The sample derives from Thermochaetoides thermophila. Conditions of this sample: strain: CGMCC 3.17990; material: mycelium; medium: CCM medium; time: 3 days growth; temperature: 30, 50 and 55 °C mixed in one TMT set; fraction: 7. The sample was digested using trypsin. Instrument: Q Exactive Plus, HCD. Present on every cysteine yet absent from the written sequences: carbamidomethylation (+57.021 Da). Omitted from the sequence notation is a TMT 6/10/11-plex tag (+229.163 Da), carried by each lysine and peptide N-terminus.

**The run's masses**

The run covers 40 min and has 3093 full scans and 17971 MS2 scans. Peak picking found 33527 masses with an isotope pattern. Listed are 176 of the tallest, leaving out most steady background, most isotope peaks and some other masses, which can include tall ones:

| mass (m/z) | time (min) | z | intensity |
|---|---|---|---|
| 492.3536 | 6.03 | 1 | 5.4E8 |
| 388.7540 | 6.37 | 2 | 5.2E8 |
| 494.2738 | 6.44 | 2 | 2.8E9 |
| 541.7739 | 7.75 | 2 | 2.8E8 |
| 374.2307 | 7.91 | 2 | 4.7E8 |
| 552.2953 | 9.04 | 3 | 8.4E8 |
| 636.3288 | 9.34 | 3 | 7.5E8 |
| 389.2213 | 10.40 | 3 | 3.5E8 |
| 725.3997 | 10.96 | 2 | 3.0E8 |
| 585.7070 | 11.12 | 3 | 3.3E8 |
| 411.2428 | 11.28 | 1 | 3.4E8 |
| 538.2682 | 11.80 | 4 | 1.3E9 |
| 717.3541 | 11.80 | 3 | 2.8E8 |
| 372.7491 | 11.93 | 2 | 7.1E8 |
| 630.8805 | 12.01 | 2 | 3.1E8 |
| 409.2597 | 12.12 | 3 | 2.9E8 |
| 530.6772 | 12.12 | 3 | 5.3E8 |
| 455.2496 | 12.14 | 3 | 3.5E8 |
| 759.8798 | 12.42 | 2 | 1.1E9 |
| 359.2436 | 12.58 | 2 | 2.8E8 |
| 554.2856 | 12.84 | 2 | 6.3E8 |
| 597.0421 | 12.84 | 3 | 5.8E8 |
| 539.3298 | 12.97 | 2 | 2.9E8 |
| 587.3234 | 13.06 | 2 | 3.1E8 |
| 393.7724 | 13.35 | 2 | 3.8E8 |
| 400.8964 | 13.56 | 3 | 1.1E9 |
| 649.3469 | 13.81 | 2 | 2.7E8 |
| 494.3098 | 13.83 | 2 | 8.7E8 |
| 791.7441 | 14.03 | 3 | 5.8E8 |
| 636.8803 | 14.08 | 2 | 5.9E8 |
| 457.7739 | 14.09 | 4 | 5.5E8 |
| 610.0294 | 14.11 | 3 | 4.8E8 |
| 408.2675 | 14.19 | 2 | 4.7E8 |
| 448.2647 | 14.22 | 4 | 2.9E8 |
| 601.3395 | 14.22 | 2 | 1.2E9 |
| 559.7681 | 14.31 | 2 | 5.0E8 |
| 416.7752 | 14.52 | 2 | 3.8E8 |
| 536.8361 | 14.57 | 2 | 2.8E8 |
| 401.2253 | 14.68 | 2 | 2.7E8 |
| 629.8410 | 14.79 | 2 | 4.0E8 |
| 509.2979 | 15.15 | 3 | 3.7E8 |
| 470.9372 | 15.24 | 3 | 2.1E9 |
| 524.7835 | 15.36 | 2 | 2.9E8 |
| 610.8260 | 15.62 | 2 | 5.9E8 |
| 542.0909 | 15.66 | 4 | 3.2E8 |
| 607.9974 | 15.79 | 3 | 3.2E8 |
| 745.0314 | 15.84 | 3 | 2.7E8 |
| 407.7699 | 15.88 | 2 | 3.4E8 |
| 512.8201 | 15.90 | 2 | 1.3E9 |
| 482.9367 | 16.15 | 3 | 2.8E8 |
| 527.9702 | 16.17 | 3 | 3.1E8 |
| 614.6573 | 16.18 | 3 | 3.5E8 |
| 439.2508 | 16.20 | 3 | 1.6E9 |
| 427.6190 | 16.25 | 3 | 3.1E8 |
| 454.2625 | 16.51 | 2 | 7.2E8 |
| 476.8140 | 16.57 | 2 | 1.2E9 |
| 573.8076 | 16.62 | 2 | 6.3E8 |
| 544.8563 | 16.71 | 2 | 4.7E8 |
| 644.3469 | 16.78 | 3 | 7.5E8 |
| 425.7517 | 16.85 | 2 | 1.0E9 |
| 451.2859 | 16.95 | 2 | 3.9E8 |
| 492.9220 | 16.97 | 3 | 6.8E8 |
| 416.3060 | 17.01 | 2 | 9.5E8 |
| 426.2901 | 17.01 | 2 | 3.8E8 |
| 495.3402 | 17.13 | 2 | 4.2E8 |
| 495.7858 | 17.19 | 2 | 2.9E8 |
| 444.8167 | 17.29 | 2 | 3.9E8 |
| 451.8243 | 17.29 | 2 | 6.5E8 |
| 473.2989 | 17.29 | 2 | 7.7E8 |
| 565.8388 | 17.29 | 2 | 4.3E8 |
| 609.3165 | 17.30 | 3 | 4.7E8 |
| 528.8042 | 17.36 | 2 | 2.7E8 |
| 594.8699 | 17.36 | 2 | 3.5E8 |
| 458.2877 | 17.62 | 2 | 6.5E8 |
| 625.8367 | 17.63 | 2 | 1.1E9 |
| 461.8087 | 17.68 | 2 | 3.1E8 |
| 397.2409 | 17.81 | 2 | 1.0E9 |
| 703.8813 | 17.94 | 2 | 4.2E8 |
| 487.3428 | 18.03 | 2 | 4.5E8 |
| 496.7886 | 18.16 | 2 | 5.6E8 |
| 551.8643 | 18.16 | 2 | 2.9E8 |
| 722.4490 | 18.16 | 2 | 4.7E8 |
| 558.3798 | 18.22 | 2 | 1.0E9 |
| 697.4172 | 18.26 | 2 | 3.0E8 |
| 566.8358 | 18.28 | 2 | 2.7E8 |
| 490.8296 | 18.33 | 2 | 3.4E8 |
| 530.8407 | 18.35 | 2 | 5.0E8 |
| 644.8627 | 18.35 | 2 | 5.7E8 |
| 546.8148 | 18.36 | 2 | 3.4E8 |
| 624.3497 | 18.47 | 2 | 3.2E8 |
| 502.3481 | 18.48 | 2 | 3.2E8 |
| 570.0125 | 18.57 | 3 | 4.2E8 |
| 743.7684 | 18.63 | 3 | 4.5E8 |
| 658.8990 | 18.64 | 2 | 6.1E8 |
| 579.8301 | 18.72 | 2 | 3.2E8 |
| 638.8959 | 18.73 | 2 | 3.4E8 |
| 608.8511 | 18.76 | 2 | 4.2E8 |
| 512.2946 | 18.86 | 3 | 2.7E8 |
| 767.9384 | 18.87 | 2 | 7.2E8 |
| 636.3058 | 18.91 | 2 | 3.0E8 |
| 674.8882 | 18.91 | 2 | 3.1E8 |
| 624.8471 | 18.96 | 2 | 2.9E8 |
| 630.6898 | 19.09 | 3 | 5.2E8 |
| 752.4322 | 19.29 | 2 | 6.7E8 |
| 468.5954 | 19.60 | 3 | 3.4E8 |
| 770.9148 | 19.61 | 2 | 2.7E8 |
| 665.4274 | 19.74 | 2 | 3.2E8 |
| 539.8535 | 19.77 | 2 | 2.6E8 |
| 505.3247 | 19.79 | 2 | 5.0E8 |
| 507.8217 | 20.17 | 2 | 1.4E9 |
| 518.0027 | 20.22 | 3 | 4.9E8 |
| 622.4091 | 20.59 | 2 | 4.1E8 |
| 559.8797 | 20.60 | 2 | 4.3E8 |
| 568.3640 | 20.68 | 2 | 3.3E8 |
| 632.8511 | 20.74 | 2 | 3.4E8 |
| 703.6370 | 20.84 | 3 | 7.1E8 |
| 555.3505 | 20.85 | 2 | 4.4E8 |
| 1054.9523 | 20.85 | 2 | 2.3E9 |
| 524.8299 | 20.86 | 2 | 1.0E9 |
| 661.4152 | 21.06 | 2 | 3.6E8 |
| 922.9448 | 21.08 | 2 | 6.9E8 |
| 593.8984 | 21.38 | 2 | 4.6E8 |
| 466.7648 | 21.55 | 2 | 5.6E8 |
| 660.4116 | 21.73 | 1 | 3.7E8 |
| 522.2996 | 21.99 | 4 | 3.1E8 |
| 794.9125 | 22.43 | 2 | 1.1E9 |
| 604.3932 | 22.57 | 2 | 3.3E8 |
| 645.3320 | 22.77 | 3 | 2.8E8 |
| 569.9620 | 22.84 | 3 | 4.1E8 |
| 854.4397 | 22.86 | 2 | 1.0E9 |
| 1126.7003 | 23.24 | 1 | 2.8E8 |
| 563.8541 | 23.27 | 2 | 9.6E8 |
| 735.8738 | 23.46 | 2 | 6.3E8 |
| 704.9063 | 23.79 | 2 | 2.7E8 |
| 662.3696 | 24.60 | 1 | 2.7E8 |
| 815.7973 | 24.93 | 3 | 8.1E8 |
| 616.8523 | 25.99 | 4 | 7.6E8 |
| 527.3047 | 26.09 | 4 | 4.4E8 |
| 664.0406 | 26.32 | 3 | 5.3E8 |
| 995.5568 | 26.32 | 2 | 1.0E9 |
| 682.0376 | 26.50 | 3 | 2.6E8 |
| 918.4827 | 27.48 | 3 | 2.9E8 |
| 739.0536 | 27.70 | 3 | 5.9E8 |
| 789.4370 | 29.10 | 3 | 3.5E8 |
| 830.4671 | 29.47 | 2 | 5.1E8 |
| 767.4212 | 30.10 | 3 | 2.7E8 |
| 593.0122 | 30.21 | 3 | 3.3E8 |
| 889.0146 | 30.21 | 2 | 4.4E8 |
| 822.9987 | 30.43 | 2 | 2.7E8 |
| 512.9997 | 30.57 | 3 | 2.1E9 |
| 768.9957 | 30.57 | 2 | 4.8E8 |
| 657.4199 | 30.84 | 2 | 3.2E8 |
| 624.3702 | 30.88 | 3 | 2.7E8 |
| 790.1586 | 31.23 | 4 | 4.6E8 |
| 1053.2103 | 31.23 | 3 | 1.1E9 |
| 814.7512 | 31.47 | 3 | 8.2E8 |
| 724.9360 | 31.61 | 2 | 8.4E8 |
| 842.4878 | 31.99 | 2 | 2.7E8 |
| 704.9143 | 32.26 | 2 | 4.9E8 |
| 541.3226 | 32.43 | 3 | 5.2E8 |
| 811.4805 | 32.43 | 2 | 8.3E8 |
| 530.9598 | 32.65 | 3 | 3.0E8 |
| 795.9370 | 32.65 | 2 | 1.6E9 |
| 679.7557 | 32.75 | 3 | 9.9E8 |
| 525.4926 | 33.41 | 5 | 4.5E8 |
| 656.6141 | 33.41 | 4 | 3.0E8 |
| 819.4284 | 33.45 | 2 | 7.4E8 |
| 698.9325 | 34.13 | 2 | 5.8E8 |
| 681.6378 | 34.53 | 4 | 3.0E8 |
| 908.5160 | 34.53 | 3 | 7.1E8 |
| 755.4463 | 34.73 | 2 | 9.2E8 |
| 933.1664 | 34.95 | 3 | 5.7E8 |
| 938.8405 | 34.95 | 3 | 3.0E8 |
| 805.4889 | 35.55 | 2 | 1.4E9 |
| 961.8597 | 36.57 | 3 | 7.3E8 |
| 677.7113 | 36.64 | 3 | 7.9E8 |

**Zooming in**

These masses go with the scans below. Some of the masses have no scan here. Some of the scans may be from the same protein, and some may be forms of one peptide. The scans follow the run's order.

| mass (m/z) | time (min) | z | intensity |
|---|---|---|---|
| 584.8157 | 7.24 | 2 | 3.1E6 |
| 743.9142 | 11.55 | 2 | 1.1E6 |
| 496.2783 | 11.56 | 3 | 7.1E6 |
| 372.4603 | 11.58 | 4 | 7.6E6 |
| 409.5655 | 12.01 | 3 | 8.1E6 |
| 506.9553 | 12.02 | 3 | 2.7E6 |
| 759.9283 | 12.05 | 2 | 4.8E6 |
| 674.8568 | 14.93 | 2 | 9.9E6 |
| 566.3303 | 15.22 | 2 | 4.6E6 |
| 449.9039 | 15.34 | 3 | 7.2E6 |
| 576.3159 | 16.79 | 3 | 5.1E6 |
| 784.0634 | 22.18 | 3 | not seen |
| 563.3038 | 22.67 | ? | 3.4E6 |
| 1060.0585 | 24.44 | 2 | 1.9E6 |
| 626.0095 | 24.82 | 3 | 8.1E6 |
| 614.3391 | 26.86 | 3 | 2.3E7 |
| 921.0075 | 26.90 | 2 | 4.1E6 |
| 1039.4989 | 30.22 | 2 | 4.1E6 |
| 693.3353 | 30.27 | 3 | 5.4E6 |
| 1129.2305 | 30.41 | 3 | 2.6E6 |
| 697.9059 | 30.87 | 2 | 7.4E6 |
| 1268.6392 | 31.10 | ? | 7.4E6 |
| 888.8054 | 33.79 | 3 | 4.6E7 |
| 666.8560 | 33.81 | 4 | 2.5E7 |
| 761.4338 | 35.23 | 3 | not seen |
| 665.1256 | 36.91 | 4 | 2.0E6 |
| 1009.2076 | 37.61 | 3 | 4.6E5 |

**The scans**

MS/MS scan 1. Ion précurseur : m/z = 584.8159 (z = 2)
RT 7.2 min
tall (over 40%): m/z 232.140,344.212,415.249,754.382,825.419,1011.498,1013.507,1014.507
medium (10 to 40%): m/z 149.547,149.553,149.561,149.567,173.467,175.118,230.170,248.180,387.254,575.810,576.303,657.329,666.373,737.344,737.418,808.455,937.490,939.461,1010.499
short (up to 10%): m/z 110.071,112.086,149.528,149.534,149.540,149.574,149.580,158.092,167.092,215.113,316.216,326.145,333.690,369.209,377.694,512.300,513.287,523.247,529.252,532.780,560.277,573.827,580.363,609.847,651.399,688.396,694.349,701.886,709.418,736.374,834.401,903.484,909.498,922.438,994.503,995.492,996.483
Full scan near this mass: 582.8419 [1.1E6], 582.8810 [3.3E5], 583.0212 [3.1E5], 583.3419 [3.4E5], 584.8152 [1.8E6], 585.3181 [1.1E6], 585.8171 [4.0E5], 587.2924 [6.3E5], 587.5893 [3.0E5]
Best candidate: NAPPGAAEGR, 99%
From: Cyclin-D1-binding protein 1-like N-terminal domain-containing protein (CTHT_0046410, G0S9M3, Chaetomium thermophilum)
Peak identities: 112.086 is immonium R-NH3, 158.092 is y1-NH3+, 175.118 is y1+, 215.113 is y2-NH3+, 230.170 is whole tag, 232.140 is y2+, 316.216 is a1+, 344.212 is b1+, 377.694 is y8++, 387.254 is a2+, 415.249 is b2+, 512.300 is b3+, 523.247 is int. PPGAAE, 560.277 is y6+, 575.810 is p-H2O++, 576.303 is p-NH3++, 657.329 is y7+, 666.373 is b5+, 709.418 is a6+, 736.374 is y8-H2O+, 737.418 is b6+, 754.382 is y8+, 808.455 is b7+, 825.419 is y9+, 909.498 is a8+, 937.490 is b8+, 994.503 is b9+

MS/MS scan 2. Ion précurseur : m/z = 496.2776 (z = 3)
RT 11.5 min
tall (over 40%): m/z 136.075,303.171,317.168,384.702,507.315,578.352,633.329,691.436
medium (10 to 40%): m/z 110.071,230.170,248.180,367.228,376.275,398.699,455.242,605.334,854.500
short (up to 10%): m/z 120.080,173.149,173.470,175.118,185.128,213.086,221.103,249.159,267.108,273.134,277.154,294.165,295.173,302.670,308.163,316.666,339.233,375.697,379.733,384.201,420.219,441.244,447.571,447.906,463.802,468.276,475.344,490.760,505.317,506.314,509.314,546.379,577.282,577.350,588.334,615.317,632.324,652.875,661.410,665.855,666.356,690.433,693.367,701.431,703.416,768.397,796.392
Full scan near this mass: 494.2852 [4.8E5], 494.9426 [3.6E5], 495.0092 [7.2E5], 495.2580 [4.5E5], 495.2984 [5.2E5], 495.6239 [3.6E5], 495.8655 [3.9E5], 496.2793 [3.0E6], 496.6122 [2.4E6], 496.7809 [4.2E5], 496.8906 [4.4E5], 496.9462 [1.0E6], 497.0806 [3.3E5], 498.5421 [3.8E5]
Best candidate: HEHYLAMK, 99%
From: Sterol 24-C-methyltransferase (CTHT_0006340, G0RYD9, Chaetomium thermophilum)
Peak identities: 110.071 is immonium H, 136.075 is immonium Y, 185.128 is int. LA, 230.170 is whole tag, 249.159 is int. YL-CO, 267.108 is int. EH, 277.154 is int. YL, 308.163 is b3-H2O++, 317.168 is b3++, 339.233 is a1+, 367.228 is b1+, 376.275 is y1+, 398.699 is b4++, 455.242 is b5++, 468.276 is a2+, 490.760 is b6++, 507.315 is y2+, 578.352 is y3+, 605.334 is a3+, 615.317 is b3-H2O+, 633.329 is b3+, 691.436 is y4+, 768.397 is a4+, 796.392 is b4+, 854.500 is y5+

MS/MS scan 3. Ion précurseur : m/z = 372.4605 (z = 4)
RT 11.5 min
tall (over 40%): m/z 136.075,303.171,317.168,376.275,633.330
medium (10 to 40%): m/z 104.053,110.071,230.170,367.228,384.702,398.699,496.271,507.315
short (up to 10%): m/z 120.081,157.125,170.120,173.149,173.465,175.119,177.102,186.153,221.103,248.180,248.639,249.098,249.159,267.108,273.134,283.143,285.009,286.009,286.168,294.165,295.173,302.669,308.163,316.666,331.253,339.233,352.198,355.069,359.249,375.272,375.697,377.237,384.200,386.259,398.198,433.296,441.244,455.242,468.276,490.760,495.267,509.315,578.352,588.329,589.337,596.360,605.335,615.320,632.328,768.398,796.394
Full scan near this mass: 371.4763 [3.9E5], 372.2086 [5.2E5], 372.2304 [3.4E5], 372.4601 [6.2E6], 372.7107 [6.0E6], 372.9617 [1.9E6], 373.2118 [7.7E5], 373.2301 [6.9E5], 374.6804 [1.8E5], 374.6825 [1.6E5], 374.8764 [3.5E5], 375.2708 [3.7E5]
The same neutral mass as scan 2, at another charge and at about the same time. Recurring here: that scan's b3++, b4+, b4++, b5++, b6++, y1+, y2+ and y3+.
Best candidate: HEHYLAMK, 99%
From: Sterol 24-C-methyltransferase (CTHT_0006340, G0RYD9, Chaetomium thermophilum)
Peak identities: 104.053 is immonium M, 110.071 is immonium H, 136.075 is immonium Y, 230.170 is whole tag, 248.639 is b2++, 249.098 is int. EH-H2O, 267.108 is int. EH, 308.163 is b3-H2O++, 317.168 is b3++, 339.233 is a1+, 359.249 is y1-NH3+, 367.228 is b1+, 376.275 is y1+, 398.699 is b4++, 455.242 is b5++, 468.276 is a2+, 490.760 is b6++, 496.271 is b2+, 507.315 is y2+, 578.352 is y3+, 605.335 is a3+, 615.320 is b3-H2O+, 633.330 is b3+, 768.398 is a4+, 796.394 is b4+

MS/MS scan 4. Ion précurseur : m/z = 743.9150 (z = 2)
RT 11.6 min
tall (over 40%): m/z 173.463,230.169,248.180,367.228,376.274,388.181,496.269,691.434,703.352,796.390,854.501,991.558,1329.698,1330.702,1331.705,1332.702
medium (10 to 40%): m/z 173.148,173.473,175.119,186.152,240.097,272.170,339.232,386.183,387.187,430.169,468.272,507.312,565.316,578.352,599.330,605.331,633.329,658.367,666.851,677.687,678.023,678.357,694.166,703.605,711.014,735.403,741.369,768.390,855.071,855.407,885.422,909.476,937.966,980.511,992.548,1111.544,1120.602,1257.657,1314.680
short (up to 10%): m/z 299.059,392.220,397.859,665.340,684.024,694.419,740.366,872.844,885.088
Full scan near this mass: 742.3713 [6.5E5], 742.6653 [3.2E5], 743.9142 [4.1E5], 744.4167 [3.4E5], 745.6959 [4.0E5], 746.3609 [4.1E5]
Same neutral mass as scan 3, at another charge and at about the same time. Recurring here: scan 3's b1+, b2+, b3+, b4+, y1+, y2+ and y3+.
Best candidate: HEHYLAMK, 99%
From: Sterol 24-C-methyltransferase (CTHT_0006340, G0RYD9, Chaetomium thermophilum)
Peak identities: 230.169 is whole tag, 339.232 is a1+, 367.228 is b1+, 376.274 is y1+, 430.169 is int. EHY, 468.272 is a2+, 496.269 is b2+, 507.312 is y2+, 578.352 is y3+, 605.331 is a3+, 633.329 is b3+, 691.434 is y4+, 735.403 is p-NH3++, 796.390 is b4+, 854.501 is y5+, 909.476 is b5+, 980.511 is b6+, 991.558 is y6+, 1111.544 is b7+, 1120.602 is y7+

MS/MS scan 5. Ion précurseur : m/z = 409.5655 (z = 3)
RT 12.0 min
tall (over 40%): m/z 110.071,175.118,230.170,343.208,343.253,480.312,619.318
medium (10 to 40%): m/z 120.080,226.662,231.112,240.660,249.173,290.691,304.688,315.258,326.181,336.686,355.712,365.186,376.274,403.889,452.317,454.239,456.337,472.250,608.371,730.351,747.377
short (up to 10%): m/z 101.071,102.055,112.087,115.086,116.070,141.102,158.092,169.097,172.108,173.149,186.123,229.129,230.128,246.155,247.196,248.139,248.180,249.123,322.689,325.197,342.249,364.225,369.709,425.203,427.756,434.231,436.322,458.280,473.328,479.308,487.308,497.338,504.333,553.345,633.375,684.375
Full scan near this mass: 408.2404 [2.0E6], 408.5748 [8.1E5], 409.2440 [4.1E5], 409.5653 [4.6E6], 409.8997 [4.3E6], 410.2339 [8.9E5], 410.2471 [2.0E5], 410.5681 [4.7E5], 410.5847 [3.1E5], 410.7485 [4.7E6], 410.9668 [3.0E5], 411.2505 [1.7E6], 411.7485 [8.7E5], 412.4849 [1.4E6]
Best candidate: IHQFEPAR, 99%
From: NADP-dependent oxidoreductase domain-containing protein (CTHT_0067010, G0SGN7, Chaetomium thermophilum)
Peak identities: 101.071 is immonium Q, 102.055 is immonium E, 110.071 is immonium H, 112.087 is immonium R-NH3, 120.080 is immonium F, 141.102 is int. PA-CO, 158.092 is y1-NH3+, 169.097 is int. PA, 172.108 is y3++, 175.118 is y1+, 229.129 is y2-NH3+, 230.170 is whole tag, 240.660 is b2++, 246.155 is y2+, 304.688 is b3++, 315.258 is a1+, 325.197 is y3-H2O+, 326.181 is y3-NH3+, 343.208 is y3+, 343.253 is b1+, 365.186 is y6-H2O++, 369.709 is b4-NH3++, 403.889 is p-NH3+++, 434.231 is b5-NH3++, 452.317 is a2+, 454.239 is y4-H2O+, 472.250 is y4+, 480.312 is b2+, 608.371 is b3+, 619.318 is y5+, 730.351 is y6-NH3+, 747.377 is y6+

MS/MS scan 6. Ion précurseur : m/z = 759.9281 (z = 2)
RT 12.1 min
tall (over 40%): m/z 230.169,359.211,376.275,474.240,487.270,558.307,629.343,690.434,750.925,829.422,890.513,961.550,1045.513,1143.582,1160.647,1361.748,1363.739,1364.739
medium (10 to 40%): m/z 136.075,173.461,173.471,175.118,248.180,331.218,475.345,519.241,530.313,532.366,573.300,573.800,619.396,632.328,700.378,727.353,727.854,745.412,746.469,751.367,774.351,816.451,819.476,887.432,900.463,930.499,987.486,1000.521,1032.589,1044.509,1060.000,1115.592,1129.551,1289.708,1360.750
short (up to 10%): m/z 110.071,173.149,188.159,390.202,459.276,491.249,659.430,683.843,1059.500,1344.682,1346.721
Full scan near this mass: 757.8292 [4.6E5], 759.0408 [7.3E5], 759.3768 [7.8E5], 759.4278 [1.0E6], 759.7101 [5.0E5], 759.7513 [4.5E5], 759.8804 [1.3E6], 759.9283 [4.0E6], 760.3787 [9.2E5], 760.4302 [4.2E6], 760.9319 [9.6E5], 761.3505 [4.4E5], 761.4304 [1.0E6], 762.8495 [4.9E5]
Best candidate: EQAAAEASGVK, 99%
From: Uncharacterized protein (CTHT_0038580, G0S8M2, Chaetomium thermophilum)
Peak identities: 230.169 is whole tag, 331.218 is a1+, 359.211 is b1+, 376.275 is y1+, 459.276 is a2+, 475.345 is y2+, 487.270 is b2+, 530.313 is a3+, 532.366 is y3+, 558.307 is b3+, 619.396 is y4+, 629.343 is b4+, 690.434 is y5+, 700.378 is b5+, 750.925 is p-H2O++, 819.476 is y6+, 829.422 is b6+, 890.513 is y7+, 900.463 is b7+, 961.550 is y8+, 987.486 is b8+, 1032.589 is y9+, 1044.509 is b9+, 1115.592 is a10+, 1143.582 is b10+, 1160.647 is y10+
Another precursor seems to contribute: CEIIANDQGNR [z=2] - 175.118 is y1+, 474.240 is y4+, 519.241 is b2+, 632.328 is b3+, 745.412 is b4+, 774.351 is y7+, 816.451 is b5+, 887.432 is y8+, 1000.521 is y9+, 1045.513 is b7+, 1129.551 is y10+

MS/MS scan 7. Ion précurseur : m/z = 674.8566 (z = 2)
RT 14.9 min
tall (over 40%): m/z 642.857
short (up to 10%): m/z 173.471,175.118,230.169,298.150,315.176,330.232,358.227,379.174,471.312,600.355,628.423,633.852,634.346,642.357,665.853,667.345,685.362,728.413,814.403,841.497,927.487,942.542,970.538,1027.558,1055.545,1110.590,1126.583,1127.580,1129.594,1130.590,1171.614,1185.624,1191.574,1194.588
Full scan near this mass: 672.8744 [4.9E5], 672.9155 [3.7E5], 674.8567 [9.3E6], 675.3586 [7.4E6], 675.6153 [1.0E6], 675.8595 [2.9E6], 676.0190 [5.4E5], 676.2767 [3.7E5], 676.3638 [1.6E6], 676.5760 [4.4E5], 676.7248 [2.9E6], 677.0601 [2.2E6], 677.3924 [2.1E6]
Best candidate: QIEQLEGM[+15.9949]R, 99%
From: Thiamine thiazole synthase (CTHT_0017160, G0S2G6, Chaetomium thermophilum)
Peak identities: 175.118 is y1+, 230.169 is whole tag, 315.176 is y3-CH4SO+, 330.232 is a1+, 358.227 is b1+, 379.174 is y3+, 471.312 is b2+, 600.355 is b3+, 642.857 is p-CH4SO++, 665.853 is p-H2O++, 685.362 is y6-CH4SO+, 728.413 is b4+, 814.403 is y7-CH4SO+, 841.497 is b5+, 927.487 is y8-CH4SO+, 942.542 is a6+, 970.538 is b6+, 1027.558 is b7+, 1110.590 is b8-CH4SO+

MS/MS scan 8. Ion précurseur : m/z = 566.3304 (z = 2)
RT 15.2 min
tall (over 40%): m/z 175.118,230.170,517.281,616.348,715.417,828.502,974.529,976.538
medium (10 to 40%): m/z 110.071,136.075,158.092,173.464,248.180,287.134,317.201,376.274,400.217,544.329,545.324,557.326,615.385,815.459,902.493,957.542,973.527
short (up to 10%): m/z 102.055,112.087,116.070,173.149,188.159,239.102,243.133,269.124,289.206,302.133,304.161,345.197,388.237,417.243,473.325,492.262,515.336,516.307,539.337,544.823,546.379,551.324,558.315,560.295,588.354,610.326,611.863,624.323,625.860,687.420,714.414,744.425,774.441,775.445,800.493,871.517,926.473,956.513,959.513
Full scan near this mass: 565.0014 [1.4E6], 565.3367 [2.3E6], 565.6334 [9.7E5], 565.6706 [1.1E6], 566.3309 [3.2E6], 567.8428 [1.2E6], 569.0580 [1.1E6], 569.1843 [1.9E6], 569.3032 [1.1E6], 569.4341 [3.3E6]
Best candidate: SAEVVLER, 99%
From: Autophagy-related protein 13 (CTHT_0042310, G0SAH5, Chaetomium thermophilum)
Peak identities: 102.055 is immonium E, 112.087 is immonium R-NH3, 158.092 is y1-NH3+, 175.118 is y1+, 230.170 is whole tag, 243.133 is int. LE, 287.134 is y2-NH3+, 289.206 is a1+, 304.161 is y2+, 317.201 is b1+, 388.237 is b2+, 400.217 is y3-NH3+, 417.243 is y3+, 516.307 is y4+, 517.281 is b3+, 557.326 is p-H2O++, 588.354 is a4+, 615.385 is y5+, 616.348 is b4+, 687.420 is a5+, 715.417 is b5+, 744.425 is y6+, 815.459 is y7+, 828.502 is b6+, 957.542 is b7+

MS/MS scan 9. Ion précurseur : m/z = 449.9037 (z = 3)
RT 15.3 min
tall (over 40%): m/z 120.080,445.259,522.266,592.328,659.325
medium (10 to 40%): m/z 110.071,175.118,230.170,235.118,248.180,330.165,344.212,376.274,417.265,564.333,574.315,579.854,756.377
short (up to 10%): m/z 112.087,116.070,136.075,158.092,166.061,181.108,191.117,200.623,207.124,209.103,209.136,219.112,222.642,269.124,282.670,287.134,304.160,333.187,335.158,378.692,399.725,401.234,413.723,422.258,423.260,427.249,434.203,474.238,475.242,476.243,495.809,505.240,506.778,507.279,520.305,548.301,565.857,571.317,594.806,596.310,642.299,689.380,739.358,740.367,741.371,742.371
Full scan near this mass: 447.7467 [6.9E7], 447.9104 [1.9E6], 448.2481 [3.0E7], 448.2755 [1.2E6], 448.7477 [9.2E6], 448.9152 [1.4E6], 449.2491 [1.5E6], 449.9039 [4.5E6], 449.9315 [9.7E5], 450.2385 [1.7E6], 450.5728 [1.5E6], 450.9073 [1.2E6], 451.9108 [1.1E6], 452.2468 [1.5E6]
Best candidate: NTFPHAFER, 99%
From: Uncharacterized protein (CTHT_0014170, G0S1M8, Chaetomium thermophilum)
Peak identities: 110.071 is immonium H, 112.087 is immonium R-NH3, 120.080 is immonium F, 158.092 is y1-NH3+, 175.118 is y1+, 181.108 is int. HA-CO, 191.117 is int. AF-CO, 207.124 is int. PH-CO, 209.103 is int. HA, 219.112 is int. AF, 230.170 is whole tag, 235.118 is int. PH, 287.134 is y2-NH3+, 304.160 is y2+, 330.165 is y5++, 344.212 is b1+, 378.692 is y6++, 413.723 is b5++, 417.265 is a2+, 427.249 is b2-H2O+, 434.203 is y3-NH3+, 445.259 is b2+, 505.240 is y4-NH3+, 522.266 is y4+, 564.333 is a3+, 574.315 is b3-H2O+, 592.328 is b3+, 642.299 is y5-NH3+, 659.325 is y5+, 689.380 is b4+, 756.377 is y6+

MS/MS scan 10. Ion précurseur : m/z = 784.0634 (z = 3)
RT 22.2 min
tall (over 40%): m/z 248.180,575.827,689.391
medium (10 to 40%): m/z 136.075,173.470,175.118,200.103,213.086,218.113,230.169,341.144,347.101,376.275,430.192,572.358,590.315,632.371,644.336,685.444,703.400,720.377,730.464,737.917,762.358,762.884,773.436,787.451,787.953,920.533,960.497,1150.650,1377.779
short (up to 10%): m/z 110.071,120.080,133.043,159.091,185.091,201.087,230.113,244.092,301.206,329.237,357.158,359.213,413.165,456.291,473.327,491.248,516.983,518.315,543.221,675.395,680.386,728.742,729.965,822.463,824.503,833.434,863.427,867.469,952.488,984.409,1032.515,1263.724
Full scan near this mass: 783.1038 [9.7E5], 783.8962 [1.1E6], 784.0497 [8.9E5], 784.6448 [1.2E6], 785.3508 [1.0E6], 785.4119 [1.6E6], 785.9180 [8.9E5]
Best candidate: EKYGVDINPVCADPDQA selected as M+1, 99%
From: NADH-ubiquinone oxidoreductase-like protein (CTHT_0016630, G0S2B3, Chaetomium thermophilum)
Peak identities: 133.043 is immonium C(cam), 136.075 is immonium Y, 185.091 is int. DP-CO, 200.103 is y2-H2O+, 201.087 is y2-NH3+, 213.086 is int. DP, 218.113 is y2+, 230.169 is whole tag, 244.092 is int. DQ, 341.144 is int. PDQ, 347.101 is int. CAD, 357.158 is int. PVC, 359.213 is b1+, 413.165 is y4-NH3+, 430.192 is y4+, 518.315 is b5++, 543.221 is int. PVCAD, 575.827 is b6++, 632.371 is b7++, 680.386 is b8-H2O++, 689.391 is b8++, 737.917 is b9++, 787.451 is b10++, 787.953 is b10++ M+1, 867.469 is b11++, 960.497 is b13++, 1150.650 is b6+, 1263.724 is b7+, 1377.779 is b8+

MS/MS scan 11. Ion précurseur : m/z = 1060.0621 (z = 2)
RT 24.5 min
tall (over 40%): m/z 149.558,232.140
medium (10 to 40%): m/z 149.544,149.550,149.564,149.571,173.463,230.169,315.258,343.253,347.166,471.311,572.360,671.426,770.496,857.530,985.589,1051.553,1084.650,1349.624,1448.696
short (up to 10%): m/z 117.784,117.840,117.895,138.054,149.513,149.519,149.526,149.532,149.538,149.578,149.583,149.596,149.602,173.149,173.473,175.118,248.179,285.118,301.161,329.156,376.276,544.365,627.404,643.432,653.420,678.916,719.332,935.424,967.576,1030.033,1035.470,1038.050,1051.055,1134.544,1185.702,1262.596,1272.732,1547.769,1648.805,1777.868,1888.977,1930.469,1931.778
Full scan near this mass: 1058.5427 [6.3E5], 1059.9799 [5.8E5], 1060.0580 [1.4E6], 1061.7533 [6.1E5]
Best candidate: LQTVVSQVTSQGSVEN[+0.9840]GR, 99%
From: Cyclin-D1-binding protein 1-like N-terminal domain-containing protein (CTHT_0046410, G0S9M3, Chaetomium thermophilum)
Peak identities: 175.118 is y1+, 230.169 is whole tag, 232.140 is y2+, 315.258 is a1+, 329.156 is y3-H2O+, 343.253 is b1+, 347.166 is y3+, 471.311 is b2+, 544.365 is a3+, 572.360 is b3+, 643.432 is a4+, 653.420 is b4-H2O+, 671.426 is b4+, 719.332 is y7+, 770.496 is b5+, 857.530 is b6+, 967.576 is b7-H2O+, 985.589 is b7+, 1035.470 is y10+, 1051.055 is p-H2O++, 1051.553 is p-NH3++, 1084.650 is b8+, 1134.544 is y11+, 1185.702 is b9+, 1262.596 is y12+, 1272.732 is b10+, 1349.624 is y13+, 1448.696 is y14+, 1547.769 is y15+, 1648.805 is y16+

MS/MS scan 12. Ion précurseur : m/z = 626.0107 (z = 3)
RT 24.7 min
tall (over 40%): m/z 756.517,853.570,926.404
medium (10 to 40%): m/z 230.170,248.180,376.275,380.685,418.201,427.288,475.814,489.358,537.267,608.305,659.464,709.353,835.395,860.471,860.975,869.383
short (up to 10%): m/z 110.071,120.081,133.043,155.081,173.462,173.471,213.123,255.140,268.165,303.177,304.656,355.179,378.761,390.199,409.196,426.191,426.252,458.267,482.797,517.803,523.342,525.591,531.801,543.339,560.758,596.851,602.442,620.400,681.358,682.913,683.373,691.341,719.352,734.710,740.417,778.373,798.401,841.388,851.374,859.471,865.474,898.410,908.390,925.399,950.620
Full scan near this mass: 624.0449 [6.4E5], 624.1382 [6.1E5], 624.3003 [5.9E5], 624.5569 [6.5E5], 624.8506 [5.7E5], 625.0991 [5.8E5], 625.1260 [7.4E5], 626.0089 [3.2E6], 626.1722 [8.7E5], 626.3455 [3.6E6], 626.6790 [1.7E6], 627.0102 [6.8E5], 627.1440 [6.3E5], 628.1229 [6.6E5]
Best candidate: CFATCGPPPGLIK, 99%
From: Phosphoribosylformylglycinamidine synthase (CTHT_0031290, G0S4K1, Chaetomium thermophilum)
Peak identities: 120.081 is immonium F, 133.043 is immonium C(cam), 155.081 is int. GP, 230.170 is whole tag, 268.165 is int. PGL, 376.275 is y1+, 378.761 is y5++, 390.199 is b1+, 427.288 is y6++, 475.814 is y7++, 489.358 is y2+, 537.267 is b2+, 602.442 is y3+, 608.305 is b3+, 659.464 is y4+, 681.358 is a4+, 691.341 is b4-H2O+, 709.353 is b4+, 756.517 is y5+, 841.388 is a5+, 851.374 is b5-H2O+, 853.570 is y6+, 869.383 is b5+, 898.410 is a6+, 908.390 is b6-H2O+, 926.404 is b6+, 950.620 is y7+

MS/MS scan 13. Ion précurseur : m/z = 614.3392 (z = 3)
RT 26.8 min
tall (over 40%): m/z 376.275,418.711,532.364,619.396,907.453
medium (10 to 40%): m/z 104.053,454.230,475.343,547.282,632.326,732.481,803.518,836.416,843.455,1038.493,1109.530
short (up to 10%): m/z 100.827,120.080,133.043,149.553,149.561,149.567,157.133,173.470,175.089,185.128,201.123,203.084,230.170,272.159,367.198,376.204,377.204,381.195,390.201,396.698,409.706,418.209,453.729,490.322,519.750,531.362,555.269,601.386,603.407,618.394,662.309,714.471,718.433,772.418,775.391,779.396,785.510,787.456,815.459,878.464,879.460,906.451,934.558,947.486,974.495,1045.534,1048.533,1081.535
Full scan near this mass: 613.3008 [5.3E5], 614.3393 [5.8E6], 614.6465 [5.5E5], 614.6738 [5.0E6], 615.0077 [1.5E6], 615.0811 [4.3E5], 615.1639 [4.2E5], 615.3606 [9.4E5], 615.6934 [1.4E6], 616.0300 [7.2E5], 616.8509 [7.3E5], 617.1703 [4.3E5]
Best candidate: M[+15.9949]GPTFGAMALSGVK, 99%
From: Thiamine thiazole synthase (CTHT_0017160, G0S2G6, Chaetomium thermophilum)
Peak identities: 104.053 is immonium M, 120.080 is immonium F, 157.133 is int. AL-CO, 175.089 is int. AM-CO, 185.128 is int. AL, 201.123 is int. LS, 203.084 is int. AM, 230.170 is whole tag, 272.159 is int. ALS, 376.275 is y1+, 377.204 is b1+, 475.343 is y2+, 532.364 is y3+, 601.386 is y4-H2O+, 619.396 is y4+, 632.326 is b4+, 714.471 is y5-H2O+, 732.481 is y5+, 772.418 is b6-CH4SO+, 779.396 is b5+, 785.510 is y6-H2O+, 803.518 is y6+, 836.416 is b6+, 843.455 is b7-CH4SO+, 879.460 is a7+, 907.453 is b7+, 934.558 is y7+, 974.495 is b8-CH4SO+, 1038.493 is b8+, 1045.534 is b9-CH4SO+, 1081.535 is a9+, 1109.530 is b9+
Another precursor seems to contribute: LFIDCSTIDPTSSR [z=3] - 490.322 is b2+, 547.282 is y5+, 603.407 is b3+, 662.309 is y6+, 718.433 is b4+, 775.391 is y7+, 878.464 is b5+

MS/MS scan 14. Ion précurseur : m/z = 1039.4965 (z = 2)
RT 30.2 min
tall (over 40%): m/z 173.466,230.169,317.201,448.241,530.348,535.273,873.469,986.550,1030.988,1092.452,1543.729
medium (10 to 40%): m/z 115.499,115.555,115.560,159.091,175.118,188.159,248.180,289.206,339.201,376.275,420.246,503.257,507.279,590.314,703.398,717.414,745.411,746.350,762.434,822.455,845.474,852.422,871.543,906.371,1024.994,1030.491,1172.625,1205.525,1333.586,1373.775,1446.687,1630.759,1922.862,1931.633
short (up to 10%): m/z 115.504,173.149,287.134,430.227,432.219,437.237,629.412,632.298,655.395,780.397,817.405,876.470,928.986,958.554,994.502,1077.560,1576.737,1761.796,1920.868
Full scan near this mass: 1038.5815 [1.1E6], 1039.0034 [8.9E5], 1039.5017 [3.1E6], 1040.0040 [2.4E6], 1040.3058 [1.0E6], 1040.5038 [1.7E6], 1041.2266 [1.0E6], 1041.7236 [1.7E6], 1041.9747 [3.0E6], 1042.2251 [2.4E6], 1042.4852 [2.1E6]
Best candidate: SMSPLQIWCNEAQER, 99%
From: Phosphoribosylformylglycinamidine synthase (CTHT_0031290, G0S4K1, Chaetomium thermophilum)
Peak identities: 159.091 is immonium W, 175.118 is y1+, 230.169 is whole tag, 287.134 is y2-NH3+, 289.206 is a1+, 317.201 is b1+, 339.201 is int. PLQ, 420.246 is a2+, 430.227 is b2-H2O+, 432.219 is y3+, 448.241 is b2+, 503.257 is y4+, 507.279 is a3+, 535.273 is b3+, 632.298 is y5+, 717.414 is a5+, 745.411 is b5+, 845.474 is a6+, 873.469 is b6+, 906.371 is y7+, 958.554 is a7+, 986.550 is b7+, 1030.491 is p-H2O++, 1030.988 is p-NH3++, 1092.452 is y8+, 1172.625 is b8+, 1205.525 is y9+, 1333.586 is y10+, 1446.687 is b10+, 1543.729 is y12+, 1630.759 is y13+, 1761.796 is y14+

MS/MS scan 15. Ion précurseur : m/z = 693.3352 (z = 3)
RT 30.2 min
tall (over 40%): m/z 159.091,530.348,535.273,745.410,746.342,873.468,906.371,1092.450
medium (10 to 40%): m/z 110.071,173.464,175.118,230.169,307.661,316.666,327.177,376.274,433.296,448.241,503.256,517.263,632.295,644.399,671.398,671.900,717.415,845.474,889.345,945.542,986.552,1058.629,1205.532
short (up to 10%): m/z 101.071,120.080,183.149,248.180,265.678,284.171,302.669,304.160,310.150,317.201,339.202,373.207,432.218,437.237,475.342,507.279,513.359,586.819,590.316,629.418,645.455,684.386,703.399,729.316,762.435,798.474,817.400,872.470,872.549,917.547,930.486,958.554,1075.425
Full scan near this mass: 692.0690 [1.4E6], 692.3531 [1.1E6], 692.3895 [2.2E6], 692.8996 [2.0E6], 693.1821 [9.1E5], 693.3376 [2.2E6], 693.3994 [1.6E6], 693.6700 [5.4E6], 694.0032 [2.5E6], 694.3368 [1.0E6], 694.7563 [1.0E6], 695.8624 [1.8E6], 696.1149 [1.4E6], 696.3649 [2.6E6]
Same neutral mass as scan 14, at another charge and at about the same time. Shared peaks include that scan's b7+, y1+, y3+, y4+, y5+, y7+, y8+ and y9+.
Best candidate: SMSPLQIWCNEAQER, 99%
From: Phosphoribosylformylglycinamidine synthase (CTHT_0031290, G0S4K1, Chaetomium thermophilum)
Peak identities: 101.071 is immonium Q, 159.091 is immonium W, 175.118 is y1+, 230.169 is whole tag, 304.160 is y2+, 317.201 is b1+, 339.202 is int. PLQ, 432.218 is y3+, 448.241 is b2+, 503.256 is y4+, 507.279 is a3+, 517.263 is b3-H2O+, 535.273 is b3+, 632.295 is y5+, 717.415 is a5+, 729.316 is y6-NH3+, 745.410 is b5+, 746.342 is y6+, 845.474 is a6+, 873.468 is b6+, 889.345 is y7-NH3+, 906.371 is y7+, 958.554 is a7+, 986.552 is b7+, 1075.425 is y8-NH3+, 1092.450 is y8+, 1205.532 is y9+

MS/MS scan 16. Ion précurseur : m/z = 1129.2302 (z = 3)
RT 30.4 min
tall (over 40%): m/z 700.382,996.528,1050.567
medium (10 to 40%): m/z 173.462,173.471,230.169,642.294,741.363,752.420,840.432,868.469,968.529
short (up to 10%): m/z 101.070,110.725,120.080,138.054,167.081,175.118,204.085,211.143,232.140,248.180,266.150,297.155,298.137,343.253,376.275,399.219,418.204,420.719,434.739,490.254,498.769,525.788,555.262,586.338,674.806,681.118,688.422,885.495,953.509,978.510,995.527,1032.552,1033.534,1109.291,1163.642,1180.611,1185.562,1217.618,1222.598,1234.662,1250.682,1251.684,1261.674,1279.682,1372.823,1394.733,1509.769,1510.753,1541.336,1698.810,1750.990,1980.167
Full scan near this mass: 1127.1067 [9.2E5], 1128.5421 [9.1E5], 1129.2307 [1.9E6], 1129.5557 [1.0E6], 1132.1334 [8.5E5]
Best candidate: IQDNPAQPSVFFNGMDGSSLPIVVSHGEGR selected as M+1, 80%; else IQDNPAQPSVFFN[+0.9840]GMDGSSLPIVVSHGEGR, 15%
From: Phosphoribosylformylglycinamidine synthase (CTHT_0031290, G0S4K1, Chaetomium thermophilum)
Peak identities, taking the likeliest candidate: 101.070 is immonium Q, 120.080 is immonium F, 175.118 is y1+, 211.143 is int. LP, 230.169 is whole tag, 232.140 is y2+, 297.155 is int. PAQ, 343.253 is b1+, 418.204 is y4+, 420.719 is y8++, 525.788 is y10++, 555.262 is y5+, 586.338 is b3+, 642.294 is y6+, 700.382 is b4+, 741.363 is y7+, 840.432 is y8+, 868.469 is b6+, 953.509 is y9+, 968.529 is a7+, 978.510 is b7-H2O+, 996.528 is b7+, 1032.552 is y10-H2O+, 1033.534 is y10-NH3+, 1050.567 is y10+, 1163.642 is y11+, 1180.611 is b9+, 1250.682 is y12+, 1251.684 is a10+, 1261.674 is b10-H2O+, 1279.682 is b10+, 1394.733 is y14+, 1509.769 is y15+

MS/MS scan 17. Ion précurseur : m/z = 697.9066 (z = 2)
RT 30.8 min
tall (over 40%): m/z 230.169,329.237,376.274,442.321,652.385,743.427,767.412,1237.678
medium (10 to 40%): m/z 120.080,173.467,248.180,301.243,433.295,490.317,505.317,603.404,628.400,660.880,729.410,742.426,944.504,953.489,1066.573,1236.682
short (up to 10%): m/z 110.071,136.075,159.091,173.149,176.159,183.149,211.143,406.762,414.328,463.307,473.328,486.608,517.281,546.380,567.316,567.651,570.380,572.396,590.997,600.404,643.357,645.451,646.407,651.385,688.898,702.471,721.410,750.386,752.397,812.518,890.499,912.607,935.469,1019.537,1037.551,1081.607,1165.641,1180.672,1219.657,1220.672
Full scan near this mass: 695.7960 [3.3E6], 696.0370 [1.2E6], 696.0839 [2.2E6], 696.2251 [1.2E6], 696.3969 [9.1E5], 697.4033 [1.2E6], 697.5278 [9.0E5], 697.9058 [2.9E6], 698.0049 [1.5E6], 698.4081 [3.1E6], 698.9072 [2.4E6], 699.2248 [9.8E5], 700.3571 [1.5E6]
Best candidate: VLWN[+0.9840]FEK, 99%
From: Glutathione peroxidase (CTHT_0029180, G0S830, Chaetomium thermophilum)
Peak identities: 120.080 is immonium F, 159.091 is immonium W, 230.169 is whole tag, 301.243 is a1+, 329.237 is b1+, 376.274 is y1+, 414.328 is a2+, 442.321 is b2+, 505.317 is y2+, 600.404 is a3+, 628.400 is b3+, 652.385 is y3+, 688.898 is p-H2O++, 743.427 is b4+, 750.386 is y4-NH3+, 767.412 is y4+, 890.499 is b5+, 953.489 is y5+, 1019.537 is b6+, 1066.573 is y6+

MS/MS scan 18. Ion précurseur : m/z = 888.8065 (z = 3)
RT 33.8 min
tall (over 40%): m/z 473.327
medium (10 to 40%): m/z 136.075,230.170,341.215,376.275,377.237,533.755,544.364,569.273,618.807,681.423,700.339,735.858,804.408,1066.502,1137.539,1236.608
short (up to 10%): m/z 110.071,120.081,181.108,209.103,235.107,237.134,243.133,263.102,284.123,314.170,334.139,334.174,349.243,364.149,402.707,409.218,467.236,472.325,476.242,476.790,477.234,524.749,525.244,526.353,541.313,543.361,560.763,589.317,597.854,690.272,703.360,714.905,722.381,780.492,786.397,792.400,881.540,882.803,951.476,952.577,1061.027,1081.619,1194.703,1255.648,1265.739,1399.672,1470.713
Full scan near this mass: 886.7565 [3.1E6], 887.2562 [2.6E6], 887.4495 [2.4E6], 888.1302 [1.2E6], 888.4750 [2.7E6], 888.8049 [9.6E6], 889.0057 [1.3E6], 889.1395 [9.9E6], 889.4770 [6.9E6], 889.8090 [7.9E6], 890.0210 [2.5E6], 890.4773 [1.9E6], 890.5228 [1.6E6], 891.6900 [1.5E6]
Best candidate: FPDNTFDAVYAIEATVHAPK, 99%
From: Sterol 24-C-methyltransferase (CTHT_0006340, G0RYD9, Chaetomium thermophilum)
Peak identities: 110.071 is immonium H, 120.081 is immonium F, 136.075 is immonium Y, 181.108 is int. HA-CO, 209.103 is int. HA, 230.170 is whole tag, 235.107 is int. YA, 237.134 is int. VH, 243.133 is int. IE, 263.102 is int. FD, 314.170 is int. AIE, 334.139 is int. FDA, 334.174 is int. AVY, 341.215 is y4++, 349.243 is a1+, 364.149 is int. TFD, 376.275 is y1+, 377.237 is b1+, 409.218 is int. ATVH, 473.327 is y2+, 476.790 is y7++, 477.234 is int. YAIE, 526.353 is y3-H2O+, 541.313 is y8++, 544.364 is y3+, 589.317 is b3+, 597.854 is y9++, 681.423 is y4+, 690.272 is int. PDNTFD, 703.360 is b4+, 714.905 is y11++, 780.492 is y5+, 786.397 is b5-H2O+, 804.408 is b5+, 881.540 is y6+, 882.803 is p-H2O+++, 951.476 is b6+, 952.577 is y7+, 1061.027 is b17++, 1066.502 is b7+, 1081.619 is y8+, 1137.539 is b8+, 1194.703 is y9+, 1236.608 is b9+, 1265.739 is y10+, 1399.672 is b10+, 1470.713 is b11+

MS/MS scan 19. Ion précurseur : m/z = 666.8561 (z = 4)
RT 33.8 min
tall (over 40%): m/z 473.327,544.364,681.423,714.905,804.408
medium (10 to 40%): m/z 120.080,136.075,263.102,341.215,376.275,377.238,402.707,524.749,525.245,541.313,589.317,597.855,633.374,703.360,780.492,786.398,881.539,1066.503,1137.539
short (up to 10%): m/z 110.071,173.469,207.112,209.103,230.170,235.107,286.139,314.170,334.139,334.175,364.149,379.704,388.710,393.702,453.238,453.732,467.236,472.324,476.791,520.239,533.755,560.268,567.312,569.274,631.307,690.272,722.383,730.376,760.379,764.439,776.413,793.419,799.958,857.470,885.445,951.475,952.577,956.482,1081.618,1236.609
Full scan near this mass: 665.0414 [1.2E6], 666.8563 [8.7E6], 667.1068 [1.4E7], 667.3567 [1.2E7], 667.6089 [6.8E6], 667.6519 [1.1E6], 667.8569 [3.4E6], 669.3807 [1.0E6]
Same neutral mass as scan 18, in a different charge state and at about the same time. The peaks in common include that scan's y5+, y6+, y7+, y7++, y8+, y8++, y9++ and y11++.
Best candidate: FPDNTFDAVYAIEATVHAPK, 99%
From: Sterol 24-C-methyltransferase (CTHT_0006340, G0RYD9, Chaetomium thermophilum)
Peak identities: 110.071 is immonium H, 120.080 is immonium F, 136.075 is immonium Y, 207.112 is int. YA-CO, 209.103 is int. HA, 230.170 is whole tag, 235.107 is int. YA, 263.102 is int. FD, 286.139 is int. DAV, 314.170 is int. AIE, 334.139 is int. FDA, 334.175 is int. AVY, 341.215 is y4++, 364.149 is int. TFD, 376.275 is y1+, 377.238 is b1+, 473.327 is y2+, 476.791 is y7++, 541.313 is y8++, 544.364 is y3+, 589.317 is b3+, 597.855 is y9++, 633.374 is y10++, 681.423 is y4+, 690.272 is int. PDNTFD, 703.360 is b4+, 714.905 is y11++, 764.439 is y12++, 776.413 is a5+, 780.492 is y5+, 786.398 is b5-H2O+, 799.958 is y13++, 804.408 is b5+, 857.470 is y14++, 881.539 is y6+, 951.475 is b6+, 952.577 is y7+, 1066.503 is b7+, 1081.618 is y8+, 1137.539 is b8+, 1236.609 is b9+

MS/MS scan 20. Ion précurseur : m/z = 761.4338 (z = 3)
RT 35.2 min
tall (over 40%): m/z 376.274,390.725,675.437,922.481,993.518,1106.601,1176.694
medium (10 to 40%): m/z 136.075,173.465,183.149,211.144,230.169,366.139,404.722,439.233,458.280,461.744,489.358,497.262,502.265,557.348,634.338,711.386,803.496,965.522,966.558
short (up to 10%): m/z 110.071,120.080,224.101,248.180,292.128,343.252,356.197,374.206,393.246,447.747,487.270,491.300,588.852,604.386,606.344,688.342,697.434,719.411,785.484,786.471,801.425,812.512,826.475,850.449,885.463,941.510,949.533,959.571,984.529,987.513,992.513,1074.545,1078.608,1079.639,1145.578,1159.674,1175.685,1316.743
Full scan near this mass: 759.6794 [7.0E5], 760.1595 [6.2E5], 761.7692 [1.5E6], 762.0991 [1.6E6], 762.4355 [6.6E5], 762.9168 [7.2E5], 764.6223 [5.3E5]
Best candidate: IDVN[-17.0265]GPNAIPLYQWLK, 70%
From: Glutathione peroxidase (CTHT_0029180, G0S830, Chaetomium thermophilum), if the peptide is right
Peak identities: 136.075 is immonium Y, 183.149 is int. IP-CO, 211.144 is int. IP, 230.169 is whole tag, 292.128 is int. YQ, 343.252 is b1+, 366.139 is int. N[-17.0265]GPN, 374.206 is int. PLY, 376.274 is y1+, 458.280 is b2+, 489.358 is y2+, 502.265 is int. PLYQ, 557.348 is b3+, 588.852 is y7++, 675.437 is y3+, 688.342 is int. PLYQW, 711.386 is b5+, 785.484 is y4-H2O+, 801.425 is int. PLYQWL, 803.496 is y4+, 922.481 is b7+, 949.533 is y5-NH3+, 965.522 is a8+, 966.558 is y5+, 993.518 is b8+, 1078.608 is a9+, 1079.639 is y6+, 1106.601 is b9+, 1159.674 is y7-NH3+, 1176.694 is y7+, 1316.743 is b11+

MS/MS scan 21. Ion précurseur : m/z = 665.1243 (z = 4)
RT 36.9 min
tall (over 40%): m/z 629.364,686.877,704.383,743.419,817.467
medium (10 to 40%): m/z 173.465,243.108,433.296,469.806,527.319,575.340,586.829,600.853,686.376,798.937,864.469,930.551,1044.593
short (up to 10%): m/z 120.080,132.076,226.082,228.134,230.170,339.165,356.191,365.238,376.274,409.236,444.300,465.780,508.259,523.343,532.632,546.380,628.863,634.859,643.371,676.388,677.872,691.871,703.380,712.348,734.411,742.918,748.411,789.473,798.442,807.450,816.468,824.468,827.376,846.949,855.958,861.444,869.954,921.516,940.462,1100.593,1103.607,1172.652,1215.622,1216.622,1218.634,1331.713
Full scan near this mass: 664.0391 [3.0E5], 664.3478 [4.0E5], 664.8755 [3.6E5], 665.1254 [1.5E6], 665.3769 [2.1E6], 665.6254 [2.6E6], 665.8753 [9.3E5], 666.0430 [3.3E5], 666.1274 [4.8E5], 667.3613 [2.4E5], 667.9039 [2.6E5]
Best candidate: unknown

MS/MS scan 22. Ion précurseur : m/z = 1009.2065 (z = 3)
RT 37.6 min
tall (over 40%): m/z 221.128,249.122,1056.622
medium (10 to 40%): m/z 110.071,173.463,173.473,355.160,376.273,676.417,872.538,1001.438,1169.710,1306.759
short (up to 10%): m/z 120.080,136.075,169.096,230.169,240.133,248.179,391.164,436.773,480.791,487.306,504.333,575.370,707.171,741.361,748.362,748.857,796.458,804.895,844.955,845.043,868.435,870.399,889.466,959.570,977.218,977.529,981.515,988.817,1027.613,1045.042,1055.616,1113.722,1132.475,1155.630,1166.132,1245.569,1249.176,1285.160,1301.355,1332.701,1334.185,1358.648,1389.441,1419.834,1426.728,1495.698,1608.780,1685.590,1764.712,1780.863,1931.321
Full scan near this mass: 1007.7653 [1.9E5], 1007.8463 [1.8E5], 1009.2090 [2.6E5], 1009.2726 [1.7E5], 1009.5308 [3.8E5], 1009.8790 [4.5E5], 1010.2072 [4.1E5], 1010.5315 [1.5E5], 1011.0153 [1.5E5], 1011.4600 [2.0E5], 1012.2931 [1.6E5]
Best candidate: unassigned

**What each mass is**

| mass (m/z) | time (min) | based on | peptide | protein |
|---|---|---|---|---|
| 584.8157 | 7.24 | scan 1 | NAPPGAAEGR | Cyclin-D1-binding protein 1-like N-terminal domain-containing protein (G0S9M3) |
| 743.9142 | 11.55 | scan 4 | HEHYLAMK | Sterol 24-C-methyltransferase (G0RYD9) |
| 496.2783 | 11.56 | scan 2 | HEHYLAMK | Sterol 24-C-methyltransferase (G0RYD9) |
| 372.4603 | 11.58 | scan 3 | HEHYLAMK | Sterol 24-C-methyltransferase (G0RYD9) |
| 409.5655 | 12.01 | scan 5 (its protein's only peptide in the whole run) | IHQFEPAR | NADP-dependent oxidoreductase domain-containing protein (G0SGN7) (rests on one peptide) |
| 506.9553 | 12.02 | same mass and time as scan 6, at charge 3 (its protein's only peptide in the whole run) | EQAAAEASGVK | Uncharacterized protein (G0S8M2) (rests on one peptide) |
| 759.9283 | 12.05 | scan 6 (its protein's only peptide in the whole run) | EQAAAEASGVK | Uncharacterized protein (G0S8M2) (rests on one peptide) |
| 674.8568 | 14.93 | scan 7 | QIEQLEGM[+15.9949]R | Thiamine thiazole synthase (G0S2G6) |
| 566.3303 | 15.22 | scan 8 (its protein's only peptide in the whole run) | SAEVVLER | Autophagy-related protein 13 (G0SAH5) (rests on one peptide) |
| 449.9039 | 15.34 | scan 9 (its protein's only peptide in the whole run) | NTFPHAFER | Uncharacterized protein (G0S1M8) (rests on one peptide) |
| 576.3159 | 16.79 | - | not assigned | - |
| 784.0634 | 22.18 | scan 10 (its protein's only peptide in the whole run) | EKYGVDINPVCADPDQA selected as M+1 | NADH-ubiquinone oxidoreductase-like protein (G0S2B3) (rests on one peptide) |
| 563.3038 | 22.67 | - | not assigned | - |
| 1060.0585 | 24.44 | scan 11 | LQTVVSQVTSQGSVEN[+0.9840]GR | Cyclin-D1-binding protein 1-like N-terminal domain-containing protein (G0S9M3) |
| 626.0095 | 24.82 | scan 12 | CFATCGPPPGLIK | Phosphoribosylformylglycinamidine synthase (G0S4K1) |
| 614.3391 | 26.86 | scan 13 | M[+15.9949]GPTFGAMALSGVK | Thiamine thiazole synthase (G0S2G6) |
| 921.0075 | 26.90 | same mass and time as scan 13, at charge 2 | M[+15.9949]GPTFGAMALSGVK | Thiamine thiazole synthase (G0S2G6) |
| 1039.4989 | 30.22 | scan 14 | SMSPLQIWCNEAQER | Phosphoribosylformylglycinamidine synthase (G0S4K1) |
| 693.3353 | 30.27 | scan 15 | SMSPLQIWCNEAQER | Phosphoribosylformylglycinamidine synthase (G0S4K1) |
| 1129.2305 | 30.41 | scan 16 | IQDNPAQPSVFFNGMDGSSLPIVVSHGEGR selected as M+1 (uncertain) | Phosphoribosylformylglycinamidine synthase (G0S4K1) |
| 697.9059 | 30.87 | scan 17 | VLWN[+0.9840]FEK | Glutathione peroxidase (G0S830) |
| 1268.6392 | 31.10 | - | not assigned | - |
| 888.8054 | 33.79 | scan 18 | FPDNTFDAVYAIEATVHAPK | Sterol 24-C-methyltransferase (G0RYD9) |
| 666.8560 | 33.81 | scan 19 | FPDNTFDAVYAIEATVHAPK | Sterol 24-C-methyltransferase (G0RYD9) |
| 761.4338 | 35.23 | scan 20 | IDVN[-17.0265]GPNAIPLYQWLK (uncertain) | Glutathione peroxidase (G0S830), if the peptide is right |
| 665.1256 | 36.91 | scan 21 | not assigned | - |
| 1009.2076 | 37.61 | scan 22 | not assigned | - |

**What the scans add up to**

- Scans 1 and 11: 2 peptides of Cyclin-D1-binding protein 1-like N-terminal domain-containing protein (CTHT_0046410, G0S9M3, Chaetomium thermophilum). These scans cover residues 25-42 and 158-167 of its 386 residues.
- Scans 2, 3, 4, 18 and 19: 2 peptides of Sterol 24-C-methyltransferase (CTHT_0006340, G0RYD9, Chaetomium thermophilum). These scans cover residues 119-126 and 195-214 of its 382 residues.
- Scans 7 and 13: 2 peptides of Thiamine thiazole synthase (CTHT_0017160, G0S2G6, Chaetomium thermophilum). These scans cover residues 253-261 and 299-312 of its 330 residues.
- Scans 12, 14, 15 and 16: 3 peptides of Phosphoribosylformylglycinamidine synthase (CTHT_0031290, G0S4K1, Chaetomium thermophilum). These scans cover residues 544-558, 988-1000 and 1227-1256 of its 1355 residues.